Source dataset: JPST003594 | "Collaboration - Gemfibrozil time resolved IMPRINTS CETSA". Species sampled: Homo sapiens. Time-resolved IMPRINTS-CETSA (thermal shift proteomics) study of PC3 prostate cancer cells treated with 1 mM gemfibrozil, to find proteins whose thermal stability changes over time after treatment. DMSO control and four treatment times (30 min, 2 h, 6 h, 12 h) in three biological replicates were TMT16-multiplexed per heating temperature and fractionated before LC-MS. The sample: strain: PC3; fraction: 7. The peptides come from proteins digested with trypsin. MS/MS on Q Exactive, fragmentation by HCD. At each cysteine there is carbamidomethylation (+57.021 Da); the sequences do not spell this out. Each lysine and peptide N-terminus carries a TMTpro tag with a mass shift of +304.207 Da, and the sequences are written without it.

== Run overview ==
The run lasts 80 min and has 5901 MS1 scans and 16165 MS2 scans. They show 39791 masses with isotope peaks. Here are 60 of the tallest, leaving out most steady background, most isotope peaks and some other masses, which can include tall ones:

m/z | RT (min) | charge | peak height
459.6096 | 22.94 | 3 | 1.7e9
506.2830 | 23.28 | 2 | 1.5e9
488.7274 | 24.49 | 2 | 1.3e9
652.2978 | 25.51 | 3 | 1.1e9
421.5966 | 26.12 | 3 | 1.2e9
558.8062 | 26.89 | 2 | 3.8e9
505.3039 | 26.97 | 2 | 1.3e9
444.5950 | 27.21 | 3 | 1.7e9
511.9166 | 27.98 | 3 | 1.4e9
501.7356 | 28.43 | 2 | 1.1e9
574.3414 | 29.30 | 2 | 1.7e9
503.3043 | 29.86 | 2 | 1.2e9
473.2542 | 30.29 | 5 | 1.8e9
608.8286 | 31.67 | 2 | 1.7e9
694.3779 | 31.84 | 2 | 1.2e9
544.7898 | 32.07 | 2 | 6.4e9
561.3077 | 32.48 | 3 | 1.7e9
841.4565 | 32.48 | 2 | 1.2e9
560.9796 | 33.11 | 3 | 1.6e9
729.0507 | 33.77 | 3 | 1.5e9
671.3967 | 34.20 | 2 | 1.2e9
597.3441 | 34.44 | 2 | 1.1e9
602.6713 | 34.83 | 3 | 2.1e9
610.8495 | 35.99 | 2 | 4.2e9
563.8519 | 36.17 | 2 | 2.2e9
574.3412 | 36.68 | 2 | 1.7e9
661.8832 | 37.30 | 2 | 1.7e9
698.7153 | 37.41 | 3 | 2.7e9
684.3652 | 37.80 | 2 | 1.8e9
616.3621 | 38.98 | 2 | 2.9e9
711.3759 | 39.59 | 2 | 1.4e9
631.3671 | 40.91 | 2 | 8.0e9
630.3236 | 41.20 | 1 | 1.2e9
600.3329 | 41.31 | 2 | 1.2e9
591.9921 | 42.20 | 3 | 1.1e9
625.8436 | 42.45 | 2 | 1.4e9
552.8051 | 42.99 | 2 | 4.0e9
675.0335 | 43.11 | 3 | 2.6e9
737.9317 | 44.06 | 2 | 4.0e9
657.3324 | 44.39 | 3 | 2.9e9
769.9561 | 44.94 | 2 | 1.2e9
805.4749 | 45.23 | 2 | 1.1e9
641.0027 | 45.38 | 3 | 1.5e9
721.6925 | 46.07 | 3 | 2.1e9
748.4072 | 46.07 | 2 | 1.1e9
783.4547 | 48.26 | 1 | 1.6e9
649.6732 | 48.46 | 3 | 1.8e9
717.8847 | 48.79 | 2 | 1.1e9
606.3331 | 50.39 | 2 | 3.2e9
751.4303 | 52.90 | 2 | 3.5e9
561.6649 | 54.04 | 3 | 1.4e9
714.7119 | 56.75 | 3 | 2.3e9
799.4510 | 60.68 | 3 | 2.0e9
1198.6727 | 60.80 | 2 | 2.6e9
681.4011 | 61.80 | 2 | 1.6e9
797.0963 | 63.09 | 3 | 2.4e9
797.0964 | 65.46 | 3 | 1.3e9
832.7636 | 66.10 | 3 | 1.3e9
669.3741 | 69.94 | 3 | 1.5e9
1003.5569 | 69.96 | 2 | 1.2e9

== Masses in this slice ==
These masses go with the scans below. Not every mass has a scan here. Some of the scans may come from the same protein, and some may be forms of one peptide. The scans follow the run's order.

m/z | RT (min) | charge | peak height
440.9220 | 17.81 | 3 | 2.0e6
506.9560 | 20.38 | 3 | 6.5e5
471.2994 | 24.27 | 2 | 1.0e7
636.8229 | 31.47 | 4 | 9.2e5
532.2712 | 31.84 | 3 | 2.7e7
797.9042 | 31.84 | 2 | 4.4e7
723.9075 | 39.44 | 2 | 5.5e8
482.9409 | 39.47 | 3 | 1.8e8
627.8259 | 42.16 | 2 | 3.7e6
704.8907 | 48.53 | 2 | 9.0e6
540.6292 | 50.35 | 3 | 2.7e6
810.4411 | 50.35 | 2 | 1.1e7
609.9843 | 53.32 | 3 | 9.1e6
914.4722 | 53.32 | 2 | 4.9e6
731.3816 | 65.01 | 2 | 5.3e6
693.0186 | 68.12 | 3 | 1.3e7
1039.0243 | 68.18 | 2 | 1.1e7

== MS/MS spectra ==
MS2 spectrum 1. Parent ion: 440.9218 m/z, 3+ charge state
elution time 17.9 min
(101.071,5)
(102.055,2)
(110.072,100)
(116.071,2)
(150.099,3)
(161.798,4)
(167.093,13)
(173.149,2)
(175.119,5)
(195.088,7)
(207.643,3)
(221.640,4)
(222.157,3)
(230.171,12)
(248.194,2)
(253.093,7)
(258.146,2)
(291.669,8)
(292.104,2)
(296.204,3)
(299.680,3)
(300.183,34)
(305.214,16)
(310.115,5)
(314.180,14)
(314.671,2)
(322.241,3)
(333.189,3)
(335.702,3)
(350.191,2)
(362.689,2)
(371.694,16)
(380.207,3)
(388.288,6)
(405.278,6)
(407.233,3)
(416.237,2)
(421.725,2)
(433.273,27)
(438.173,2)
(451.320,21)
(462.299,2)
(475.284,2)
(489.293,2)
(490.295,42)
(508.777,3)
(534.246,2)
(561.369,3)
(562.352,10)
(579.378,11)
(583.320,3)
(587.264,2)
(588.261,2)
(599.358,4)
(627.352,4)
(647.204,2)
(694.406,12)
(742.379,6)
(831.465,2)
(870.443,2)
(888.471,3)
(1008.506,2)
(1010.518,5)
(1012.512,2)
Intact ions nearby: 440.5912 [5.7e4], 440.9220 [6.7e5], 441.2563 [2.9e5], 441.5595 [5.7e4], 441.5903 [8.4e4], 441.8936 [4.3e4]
Sequence: AGGHDAGK, good, 95%
Ion assignments:
  110.072 Imm-H
  490.295 b3
  433.273 b2
  451.320 y1
  371.694 b5^2
  305.214 tag ion
  314.180 b4^2
  167.093 internal GH-CO
  694.406 y4
  579.378 y3
  562.352 y3-NH3
  195.088 internal GH
  253.093 internal HD
  742.379 b5
  405.278 a2
  310.115 internal GHD
  627.352 b4
  599.358 a4
  407.233 y5-H2O^2
  561.369 y3-H2O
  462.299 a3
  416.237 y5^2
  870.443 b7
  831.465 y5
  362.689 b5-H2O^2

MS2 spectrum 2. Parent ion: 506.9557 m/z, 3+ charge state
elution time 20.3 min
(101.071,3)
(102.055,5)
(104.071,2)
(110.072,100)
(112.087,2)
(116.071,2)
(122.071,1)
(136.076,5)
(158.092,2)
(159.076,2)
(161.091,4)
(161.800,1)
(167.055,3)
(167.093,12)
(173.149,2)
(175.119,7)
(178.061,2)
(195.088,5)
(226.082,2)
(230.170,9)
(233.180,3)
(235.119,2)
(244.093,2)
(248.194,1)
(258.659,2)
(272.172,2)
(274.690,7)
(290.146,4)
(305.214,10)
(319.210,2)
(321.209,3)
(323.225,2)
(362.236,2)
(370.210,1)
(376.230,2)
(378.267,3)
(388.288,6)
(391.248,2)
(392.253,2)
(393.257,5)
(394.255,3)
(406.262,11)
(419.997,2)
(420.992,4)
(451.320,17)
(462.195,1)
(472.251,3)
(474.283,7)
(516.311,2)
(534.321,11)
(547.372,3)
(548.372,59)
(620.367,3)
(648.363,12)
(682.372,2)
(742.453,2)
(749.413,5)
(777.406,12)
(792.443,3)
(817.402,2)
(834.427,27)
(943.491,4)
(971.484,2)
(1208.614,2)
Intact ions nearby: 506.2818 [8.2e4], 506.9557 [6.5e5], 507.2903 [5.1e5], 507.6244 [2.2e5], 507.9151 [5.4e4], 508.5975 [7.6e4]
Sequence: TQNEGHPK, firm, 99%
Ion assignments:
  110.072 Imm-H
  548.372 y2
  834.427 b5
  451.320 y1
  167.093 internal GH-CO
  777.406 b4
  648.363 b3
  534.321 b2
  406.262 b1
  305.214 tag ion
  274.690 y2^2
  749.413 a4
  195.088 internal GH
  102.055 Imm-E
  943.491 a6
  378.267 a1
  620.367 a3
  101.071 Imm-Q
  817.402 b5-NH3
  244.093 internal NE
  235.119 internal HP
  226.082 internal NE-H2O
  971.484 b6
  516.311 b2-H2O
  742.453 y4

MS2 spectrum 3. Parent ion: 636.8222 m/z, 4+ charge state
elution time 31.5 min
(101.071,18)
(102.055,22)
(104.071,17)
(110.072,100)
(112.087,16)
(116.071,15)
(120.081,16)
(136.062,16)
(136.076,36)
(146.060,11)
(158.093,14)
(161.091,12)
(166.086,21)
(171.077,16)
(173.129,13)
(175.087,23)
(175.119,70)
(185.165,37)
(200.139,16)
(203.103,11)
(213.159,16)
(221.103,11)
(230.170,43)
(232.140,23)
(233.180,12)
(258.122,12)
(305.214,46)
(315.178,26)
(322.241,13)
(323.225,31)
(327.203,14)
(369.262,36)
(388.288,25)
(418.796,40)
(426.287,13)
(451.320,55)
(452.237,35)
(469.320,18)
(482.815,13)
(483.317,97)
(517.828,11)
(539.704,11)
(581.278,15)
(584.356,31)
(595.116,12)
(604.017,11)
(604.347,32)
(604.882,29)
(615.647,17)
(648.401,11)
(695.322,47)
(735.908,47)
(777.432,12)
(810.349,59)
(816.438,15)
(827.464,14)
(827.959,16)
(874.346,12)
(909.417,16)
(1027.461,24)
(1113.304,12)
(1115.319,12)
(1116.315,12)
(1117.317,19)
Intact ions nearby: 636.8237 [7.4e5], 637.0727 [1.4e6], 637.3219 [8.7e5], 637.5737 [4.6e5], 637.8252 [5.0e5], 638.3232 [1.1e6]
Sequence: KVEW[+15.9949]TSDTVDNEHM[+15.9949]GR, good, 85%; alternatively other, speculative, 15%
Ion assignments:
  110.072 Imm-H
  483.317 b3^2
  175.119 y1
  810.349 y7-CH4SO
  695.322 y6-CH4SO
  735.908 b7^2
  305.214 tag ion
  418.796 b2^2
  369.262 b1^2
  452.237 y4-CH4SO
  584.356 b4^2
  315.178 y3-CH4SO
  232.140 y2
  102.055 Imm-E
  112.087 Imm-R-NH3
  909.417 y8-CH4SO
  581.278 y5-CH4SO
  158.093 y1-NH3
  874.346 y7
  777.432 b8-H2O^2

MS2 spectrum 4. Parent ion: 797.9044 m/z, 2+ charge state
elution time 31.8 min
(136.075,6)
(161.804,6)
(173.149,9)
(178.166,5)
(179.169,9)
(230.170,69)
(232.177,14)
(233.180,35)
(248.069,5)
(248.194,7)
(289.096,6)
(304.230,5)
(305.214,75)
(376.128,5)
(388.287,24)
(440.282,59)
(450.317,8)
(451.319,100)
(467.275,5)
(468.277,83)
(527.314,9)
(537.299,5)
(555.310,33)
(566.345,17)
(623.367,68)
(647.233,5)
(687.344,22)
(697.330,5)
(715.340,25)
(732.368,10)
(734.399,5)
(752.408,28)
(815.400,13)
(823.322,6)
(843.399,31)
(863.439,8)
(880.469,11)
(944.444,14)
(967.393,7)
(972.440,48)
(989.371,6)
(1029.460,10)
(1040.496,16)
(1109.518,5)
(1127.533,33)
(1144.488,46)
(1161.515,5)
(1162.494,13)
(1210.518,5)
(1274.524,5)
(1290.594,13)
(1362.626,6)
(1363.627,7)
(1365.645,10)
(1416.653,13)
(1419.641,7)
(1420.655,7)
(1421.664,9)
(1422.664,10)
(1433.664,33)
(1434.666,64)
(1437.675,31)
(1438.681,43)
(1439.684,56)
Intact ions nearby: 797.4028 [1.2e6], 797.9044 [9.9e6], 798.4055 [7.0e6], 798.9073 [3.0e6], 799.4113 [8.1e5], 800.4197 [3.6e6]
Sequence: YSCQEGDK, firm, 99%
Ion assignments:
  451.319 y1
  468.277 b1
  305.214 tag ion
  623.367 y3
  440.282 a1
  972.440 b5
  1144.488 b7
  1127.533 y7
  555.310 b2
  843.399 b4
  752.408 y4
  715.340 b3
  687.344 a3
  566.345 y2
  1040.496 y6
  944.444 a5
  815.400 a4
  880.469 y5
  1029.460 b6
  527.314 a2
  863.439 y5-NH3
  136.075 Imm-Y
  289.096 internal CQ
  734.399 y4-H2O
  376.128 internal SCQ
  248.069 internal SC
  537.299 b2-H2O
  1109.518 y7-H2O
  697.330 b3-H2O

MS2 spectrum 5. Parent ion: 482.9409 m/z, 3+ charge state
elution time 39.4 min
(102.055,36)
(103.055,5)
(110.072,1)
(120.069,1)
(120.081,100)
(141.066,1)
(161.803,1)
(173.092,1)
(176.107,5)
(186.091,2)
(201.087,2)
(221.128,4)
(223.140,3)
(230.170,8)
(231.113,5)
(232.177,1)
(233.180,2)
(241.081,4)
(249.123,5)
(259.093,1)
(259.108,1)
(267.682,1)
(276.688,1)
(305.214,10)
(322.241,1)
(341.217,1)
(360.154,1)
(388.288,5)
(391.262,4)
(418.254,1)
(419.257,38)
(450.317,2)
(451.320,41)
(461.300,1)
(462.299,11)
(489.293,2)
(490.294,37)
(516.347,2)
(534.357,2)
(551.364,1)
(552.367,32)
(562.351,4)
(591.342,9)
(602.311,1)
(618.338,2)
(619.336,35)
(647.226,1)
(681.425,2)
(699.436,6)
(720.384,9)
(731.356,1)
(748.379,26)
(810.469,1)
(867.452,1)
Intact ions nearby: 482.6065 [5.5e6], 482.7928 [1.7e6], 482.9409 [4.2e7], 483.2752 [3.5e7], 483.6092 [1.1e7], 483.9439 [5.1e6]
Sequence: NAEEFTK, firm, 99%
Ion assignments:
  120.081 Imm-F
  451.320 y1
  419.257 b1
  490.294 b2
  102.055 Imm-E
  619.336 b3
  552.367 y2
  748.379 b4
  462.299 a2
  305.214 tag ion
  720.384 a4
  591.342 a3
  699.436 y3
  249.123 internal FT
  231.113 internal FT-H2O
  391.262 a1
  241.081 internal EE-H2O
  221.128 internal FT-CO
  681.425 y3-H2O
  534.357 y2-H2O
  201.087 internal AE
  259.093 internal EE
  810.469 y4-H2O
  276.688 y2^2
  267.682 y2-H2O^2
  602.311 b3-NH3
  341.217 y3-H2O^2
  731.356 b4-NH3
  173.092 internal AE-CO

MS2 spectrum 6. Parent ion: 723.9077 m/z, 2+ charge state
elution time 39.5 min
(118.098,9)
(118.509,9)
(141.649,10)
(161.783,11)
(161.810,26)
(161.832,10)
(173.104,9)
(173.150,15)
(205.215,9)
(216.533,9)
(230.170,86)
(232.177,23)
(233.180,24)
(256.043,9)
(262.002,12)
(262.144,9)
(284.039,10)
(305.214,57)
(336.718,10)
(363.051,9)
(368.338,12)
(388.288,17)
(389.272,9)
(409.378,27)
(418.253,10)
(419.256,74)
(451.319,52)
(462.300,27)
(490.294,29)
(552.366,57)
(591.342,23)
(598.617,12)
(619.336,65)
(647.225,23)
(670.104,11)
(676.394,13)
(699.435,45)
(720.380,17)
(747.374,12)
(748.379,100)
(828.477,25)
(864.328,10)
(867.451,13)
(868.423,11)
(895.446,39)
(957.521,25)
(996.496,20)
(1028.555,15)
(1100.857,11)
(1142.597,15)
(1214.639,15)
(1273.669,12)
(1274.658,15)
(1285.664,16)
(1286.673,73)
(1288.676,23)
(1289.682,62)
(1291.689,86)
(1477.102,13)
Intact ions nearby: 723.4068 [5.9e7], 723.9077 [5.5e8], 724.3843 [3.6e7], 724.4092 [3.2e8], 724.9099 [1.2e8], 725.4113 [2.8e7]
The same neutral mass as scan 5, in a different charge state and at about the same time. The peaks in common include that scan's b1, b2, b3, b4, y1, y2 and y3.
Sequence: NAEEFTK, firm, 99%
Ion assignments:
  748.379 b4
  419.256 b1
  619.336 b3
  552.366 y2
  305.214 tag ion
  451.319 y1
  699.435 y3
  895.446 b5
  490.294 b2
  462.300 a2
  828.477 y4
  957.521 y5
  591.342 a3
  996.496 b6
  720.380 a4
  1028.555 y6
  867.451 a5

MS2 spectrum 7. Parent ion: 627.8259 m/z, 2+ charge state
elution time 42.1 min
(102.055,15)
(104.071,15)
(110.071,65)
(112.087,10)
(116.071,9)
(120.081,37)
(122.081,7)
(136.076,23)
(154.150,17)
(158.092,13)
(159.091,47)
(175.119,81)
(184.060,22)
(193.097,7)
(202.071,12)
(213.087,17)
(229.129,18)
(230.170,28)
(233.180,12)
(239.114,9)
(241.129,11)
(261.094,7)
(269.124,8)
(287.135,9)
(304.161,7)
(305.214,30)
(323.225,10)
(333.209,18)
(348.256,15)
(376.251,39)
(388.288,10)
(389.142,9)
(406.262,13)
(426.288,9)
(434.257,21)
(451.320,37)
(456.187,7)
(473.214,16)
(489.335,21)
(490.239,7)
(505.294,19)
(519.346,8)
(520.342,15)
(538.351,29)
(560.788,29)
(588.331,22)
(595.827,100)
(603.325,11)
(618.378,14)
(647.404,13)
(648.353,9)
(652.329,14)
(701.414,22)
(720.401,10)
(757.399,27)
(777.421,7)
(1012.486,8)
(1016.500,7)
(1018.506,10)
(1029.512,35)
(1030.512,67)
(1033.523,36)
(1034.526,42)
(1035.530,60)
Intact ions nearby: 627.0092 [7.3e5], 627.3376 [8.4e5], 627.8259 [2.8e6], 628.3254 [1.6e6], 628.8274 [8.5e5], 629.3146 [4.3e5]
Sequence: EAM[+15.9949]LWER, firm, 99%
Ion assignments:
  595.827 p-CH4SO^2
  175.119 y1
  159.091 Imm-W
  305.214 tag ion
  757.399 y6-CH4SO
  701.414 b4-CH4SO
  588.331 b3-CH4SO
  434.257 b1
  505.294 b2
  473.214 y3-NH3
  102.055 Imm-E
  652.329 b3
  406.262 a1
  158.092 y1-NH3
  603.325 y4
  112.087 Imm-R-NH3
  287.135 y2-NH3
  490.239 y3
  304.161 y2

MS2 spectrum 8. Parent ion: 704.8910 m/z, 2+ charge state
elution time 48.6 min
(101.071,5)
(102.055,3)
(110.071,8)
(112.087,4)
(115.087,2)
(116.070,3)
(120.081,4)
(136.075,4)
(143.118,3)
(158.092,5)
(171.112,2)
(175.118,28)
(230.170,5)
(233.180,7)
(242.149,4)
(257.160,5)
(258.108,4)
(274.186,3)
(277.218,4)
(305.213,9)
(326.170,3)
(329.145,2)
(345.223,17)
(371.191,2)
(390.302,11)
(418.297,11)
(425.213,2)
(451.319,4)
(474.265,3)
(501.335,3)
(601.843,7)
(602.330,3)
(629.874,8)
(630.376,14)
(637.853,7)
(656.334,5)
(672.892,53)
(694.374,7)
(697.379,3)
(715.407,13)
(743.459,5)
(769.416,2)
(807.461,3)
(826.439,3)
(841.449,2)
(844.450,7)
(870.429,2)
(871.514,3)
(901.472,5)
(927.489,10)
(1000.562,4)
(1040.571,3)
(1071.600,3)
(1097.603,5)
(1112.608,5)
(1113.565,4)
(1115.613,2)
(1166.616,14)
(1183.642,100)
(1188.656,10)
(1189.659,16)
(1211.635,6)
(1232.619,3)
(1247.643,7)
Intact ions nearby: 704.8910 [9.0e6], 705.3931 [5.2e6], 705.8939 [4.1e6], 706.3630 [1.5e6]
Sequence: LM[+15.9949]ELQEAVR, firm, 99%
Ion assignments:
  672.892 p-CH4SO^2
  175.118 y1
  345.223 y3
  630.376 b3-CH4SO
  715.407 y6
  418.297 b1
  390.302 a1
  927.489 y8-CH4SO
  305.213 tag ion
  694.374 b3
  844.450 y7
  743.459 b4-CH4SO
  257.160 y2-NH3
  158.092 y1-NH3
  101.071 Imm-Q
  1000.562 b6-CH4SO
  112.087 Imm-R-NH3
  826.439 y7-H2O
  871.514 b5-CH4SO
  102.055 Imm-E
  1071.600 b7-CH4SO
  474.265 y4
  807.461 b4
  501.335 b2-CH4SO
  274.186 y2
  371.191 internal ELQ
  329.145 internal QEA

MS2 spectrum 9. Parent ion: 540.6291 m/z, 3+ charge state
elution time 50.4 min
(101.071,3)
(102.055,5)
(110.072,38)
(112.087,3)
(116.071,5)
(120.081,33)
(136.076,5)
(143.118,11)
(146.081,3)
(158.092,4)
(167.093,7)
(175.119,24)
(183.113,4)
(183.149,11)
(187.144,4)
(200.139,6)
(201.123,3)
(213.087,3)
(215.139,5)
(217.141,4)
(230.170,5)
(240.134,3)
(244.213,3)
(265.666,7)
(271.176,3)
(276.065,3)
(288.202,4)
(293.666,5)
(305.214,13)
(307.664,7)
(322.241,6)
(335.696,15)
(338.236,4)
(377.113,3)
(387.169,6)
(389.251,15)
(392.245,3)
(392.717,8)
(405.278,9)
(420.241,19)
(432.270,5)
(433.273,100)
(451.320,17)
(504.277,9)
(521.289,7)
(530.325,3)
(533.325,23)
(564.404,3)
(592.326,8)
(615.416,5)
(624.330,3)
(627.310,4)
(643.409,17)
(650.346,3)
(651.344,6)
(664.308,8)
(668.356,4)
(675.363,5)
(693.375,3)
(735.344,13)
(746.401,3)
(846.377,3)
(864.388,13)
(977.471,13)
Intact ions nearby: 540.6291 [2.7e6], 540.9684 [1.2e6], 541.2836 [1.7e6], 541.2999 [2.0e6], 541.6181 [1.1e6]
Sequence: QPLLEACDTLR, firm, 99%
Ion assignments:
  433.273 b1
  175.119 y1
  643.409 b3
  389.251 y3
  735.344 y6
  864.388 y7
  977.471 y8
  305.214 tag ion
  405.278 a1
  504.277 y4
  664.308 y5
  102.055 Imm-E
  215.139 internal TL
  615.416 a3
  158.092 y1-NH3
  288.202 y2
  187.144 internal TL-CO
  112.087 Imm-R-NH3
  276.065 internal CD
  271.176 y2-NH3
  101.071 Imm-Q
  530.325 b2
  846.377 y7-H2O
  377.113 internal CDT

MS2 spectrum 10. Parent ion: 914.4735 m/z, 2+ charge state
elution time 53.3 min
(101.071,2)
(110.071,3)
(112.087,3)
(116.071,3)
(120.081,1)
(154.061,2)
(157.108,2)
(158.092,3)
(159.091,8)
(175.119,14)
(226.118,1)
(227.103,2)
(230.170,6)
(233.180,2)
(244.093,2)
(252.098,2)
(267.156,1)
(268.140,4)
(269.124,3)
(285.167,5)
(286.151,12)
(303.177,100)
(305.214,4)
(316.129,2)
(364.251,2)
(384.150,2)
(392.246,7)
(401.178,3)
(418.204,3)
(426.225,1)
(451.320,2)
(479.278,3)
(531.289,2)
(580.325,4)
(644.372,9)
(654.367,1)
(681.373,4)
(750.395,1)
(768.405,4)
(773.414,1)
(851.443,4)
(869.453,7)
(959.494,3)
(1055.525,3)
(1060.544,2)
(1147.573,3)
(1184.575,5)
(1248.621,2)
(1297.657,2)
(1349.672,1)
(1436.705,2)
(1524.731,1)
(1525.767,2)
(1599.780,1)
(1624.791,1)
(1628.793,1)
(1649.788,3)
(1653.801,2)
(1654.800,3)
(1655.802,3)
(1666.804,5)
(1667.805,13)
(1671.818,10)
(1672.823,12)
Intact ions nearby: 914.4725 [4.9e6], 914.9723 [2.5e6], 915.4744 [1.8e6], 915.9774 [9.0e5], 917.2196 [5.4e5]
Sequence: SSTTSTWELLDQR, firm, 99%
Ion assignments:
  303.177 y2
  175.119 y1
  286.151 y2-NH3
  644.372 y5
  159.091 Imm-W
  869.453 b6
  392.246 b1
  285.167 y2-H2O
  1184.575 b8
  851.443 b6-H2O
  768.405 b5
  305.214 tag ion
  681.373 b4
  580.325 b3
  158.092 y1-NH3
  479.278 b2
  112.087 Imm-R-NH3
  418.204 y3
  401.178 y3-NH3
  959.494 y7
  1055.525 b7
  1147.573 y9
  244.093 internal DQ
  316.129 internal WE
  1525.767 b11
  364.251 a1
  157.108 y1-H2O
  531.289 y4
  1248.621 y10
  1436.705 y12
  1297.657 b9
  1060.544 y8
  101.071 Imm-Q
  773.414 y6
  1349.672 y11
  750.395 b5-H2O

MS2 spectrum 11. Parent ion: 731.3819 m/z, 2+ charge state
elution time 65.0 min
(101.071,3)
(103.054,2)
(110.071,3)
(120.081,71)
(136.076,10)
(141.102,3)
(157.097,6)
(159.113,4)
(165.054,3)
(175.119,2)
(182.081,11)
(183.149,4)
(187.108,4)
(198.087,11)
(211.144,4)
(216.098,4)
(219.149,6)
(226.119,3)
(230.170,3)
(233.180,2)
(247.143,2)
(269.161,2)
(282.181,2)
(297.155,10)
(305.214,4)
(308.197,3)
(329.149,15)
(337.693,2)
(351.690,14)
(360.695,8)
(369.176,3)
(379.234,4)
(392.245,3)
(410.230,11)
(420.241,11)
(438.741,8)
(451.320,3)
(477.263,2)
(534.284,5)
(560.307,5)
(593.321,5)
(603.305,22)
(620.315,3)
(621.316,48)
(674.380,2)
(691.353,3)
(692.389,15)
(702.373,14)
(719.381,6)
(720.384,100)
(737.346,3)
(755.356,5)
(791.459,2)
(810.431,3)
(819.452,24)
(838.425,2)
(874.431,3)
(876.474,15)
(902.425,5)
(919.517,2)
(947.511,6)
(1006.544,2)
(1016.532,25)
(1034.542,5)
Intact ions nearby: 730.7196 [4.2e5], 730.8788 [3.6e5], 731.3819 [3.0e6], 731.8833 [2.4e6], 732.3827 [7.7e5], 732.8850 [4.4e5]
Sequence: DGGSVVGASVFY, firm, 99%
Ion assignments:
  720.384 b5
  120.081 Imm-F
  621.316 b4
  1016.532 b9-H2O
  819.452 b6
  603.305 b4-H2O
  876.474 b7
  692.389 a5
  329.149 y2
  702.373 b5-H2O
  198.087 internal GAS-H2O
  420.241 b1
  182.081 y1
  136.076 Imm-Y
  947.511 b8
  157.097 internal VG
  219.149 internal VF-CO
  1034.542 b9
  534.284 b3
  593.321 a4
  159.113 internal SV-CO
  187.108 internal SV
  305.214 tag ion
  216.098 internal GAS
  392.245 a1
  247.143 internal VF
  791.459 a6
  919.517 a8
  477.263 b2
  1006.544 a9

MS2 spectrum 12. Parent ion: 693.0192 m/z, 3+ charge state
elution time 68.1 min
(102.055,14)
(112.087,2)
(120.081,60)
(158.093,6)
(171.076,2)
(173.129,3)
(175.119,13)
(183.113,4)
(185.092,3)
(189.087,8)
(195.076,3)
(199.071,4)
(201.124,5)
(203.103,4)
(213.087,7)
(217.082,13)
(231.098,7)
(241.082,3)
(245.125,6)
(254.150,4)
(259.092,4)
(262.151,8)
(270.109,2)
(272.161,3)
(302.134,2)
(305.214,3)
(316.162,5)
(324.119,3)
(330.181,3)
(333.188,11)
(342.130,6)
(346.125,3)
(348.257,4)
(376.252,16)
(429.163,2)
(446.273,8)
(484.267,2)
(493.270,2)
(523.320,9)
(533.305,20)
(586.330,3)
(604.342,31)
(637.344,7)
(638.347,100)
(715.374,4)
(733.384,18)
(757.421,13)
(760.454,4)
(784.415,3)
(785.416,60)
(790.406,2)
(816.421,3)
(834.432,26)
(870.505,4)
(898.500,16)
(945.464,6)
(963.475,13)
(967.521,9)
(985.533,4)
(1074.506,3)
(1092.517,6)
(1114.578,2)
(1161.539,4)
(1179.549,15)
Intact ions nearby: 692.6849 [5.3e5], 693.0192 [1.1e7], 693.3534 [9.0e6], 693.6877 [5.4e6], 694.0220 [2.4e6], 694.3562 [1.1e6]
Sequence: AFDFLSEETEASLASR, firm, 99%
Ion assignments:
  638.347 b3
  120.081 Imm-F
  785.416 b4
  604.342 y6
  834.432 y8
  533.305 y5
  733.384 y7
  376.252 b1
  898.500 b5
  1179.549 y11
  102.055 Imm-E
  175.119 y1
  963.475 y9
  757.421 a4
  217.082 internal SE
  333.188 y3
  523.320 b2
  967.521 b6-H2O
  189.087 internal SE-CO
  446.273 y4
  262.151 y2
  231.098 internal ET
  213.087 internal ET-H2O
  945.464 y9-H2O
  1092.517 y10
  245.125 y2-NH3
  158.093 y1-NH3
  201.124 internal LS
  316.162 y3-NH3
  348.257 a1
  203.103 internal ET-CO
  715.374 y7-H2O
  1161.539 y11-H2O
  199.071 internal SE-H2O
  259.092 internal EE
  254.150 internal ASL-H2O
  985.533 b6
  870.505 a5
  183.113 internal LS-H2O
  241.082 internal EE-H2O
  346.125 internal SEE
  173.129 internal LS-CO
  1074.506 y10-H2O
  305.214 tag ion
  586.330 y6-H2O
  272.161 internal ASL
  816.421 y8-H2O
  1114.578 b7
  302.134 internal TEA
  112.087 Imm-R-NH3

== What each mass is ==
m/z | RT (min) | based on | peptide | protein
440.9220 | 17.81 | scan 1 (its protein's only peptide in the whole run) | AGGHDAGK | RPS6KA4 (rests on one peptide)
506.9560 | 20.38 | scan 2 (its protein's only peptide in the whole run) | TQNEGHPK | FKBP7 (rests on one peptide)
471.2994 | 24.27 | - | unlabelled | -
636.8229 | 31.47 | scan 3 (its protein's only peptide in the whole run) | KVEW[+15.9949]TSDTVDNEHM[+15.9949]GR | PPP1R11 (rests on one peptide)
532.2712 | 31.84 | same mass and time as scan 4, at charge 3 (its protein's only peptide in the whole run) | YSCQEGDK | S100A2 (rests on one peptide)
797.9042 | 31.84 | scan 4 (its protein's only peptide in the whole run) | YSCQEGDK | S100A2 (rests on one peptide)
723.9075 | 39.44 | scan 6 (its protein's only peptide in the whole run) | NAEEFTK | UBE2L3 (or a close relative) (rests on one peptide)
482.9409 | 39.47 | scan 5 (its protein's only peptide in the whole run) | NAEEFTK | UBE2L3 (or a close relative) (rests on one peptide)
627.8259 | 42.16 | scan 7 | EAM[+15.9949]LWER | CARS2 (or a close relative)
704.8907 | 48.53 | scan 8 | LM[+15.9949]ELQEAVR | SPAG9 (or a close relative)
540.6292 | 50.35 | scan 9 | QPLLEACDTLR | CARS2
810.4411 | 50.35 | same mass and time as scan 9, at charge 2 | QPLLEACDTLR | CARS2
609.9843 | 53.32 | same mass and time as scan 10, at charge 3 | SSTTSTWELLDQR | CARS2
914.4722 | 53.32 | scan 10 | SSTTSTWELLDQR | CARS2
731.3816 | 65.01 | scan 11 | DGGSVVGASVFY | SPAG9
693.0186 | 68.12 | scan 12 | AFDFLSEETEASLASR | SPAG9
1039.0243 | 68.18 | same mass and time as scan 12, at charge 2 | AFDFLSEETEASLASR | SPAG9

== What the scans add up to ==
- Scans 7, 9 and 10: 3 peptides of Probable cysteine--tRNA ligase, mitochondrial (CARS2, Q9HA77). These scans cover residues 392-398, 520-530 and 544-556 of its 564 residues. 1 of the peptides could also come from a close relative.
- Scans 8, 11 and 12: 3 peptides of C-Jun-amino-terminal kinase-interacting protein 4 (SPAG9, O60271). These scans cover residues 522-530, 606-621 and 702-713 of its 1321 residues. 1 of the peptides could also come from a close relative.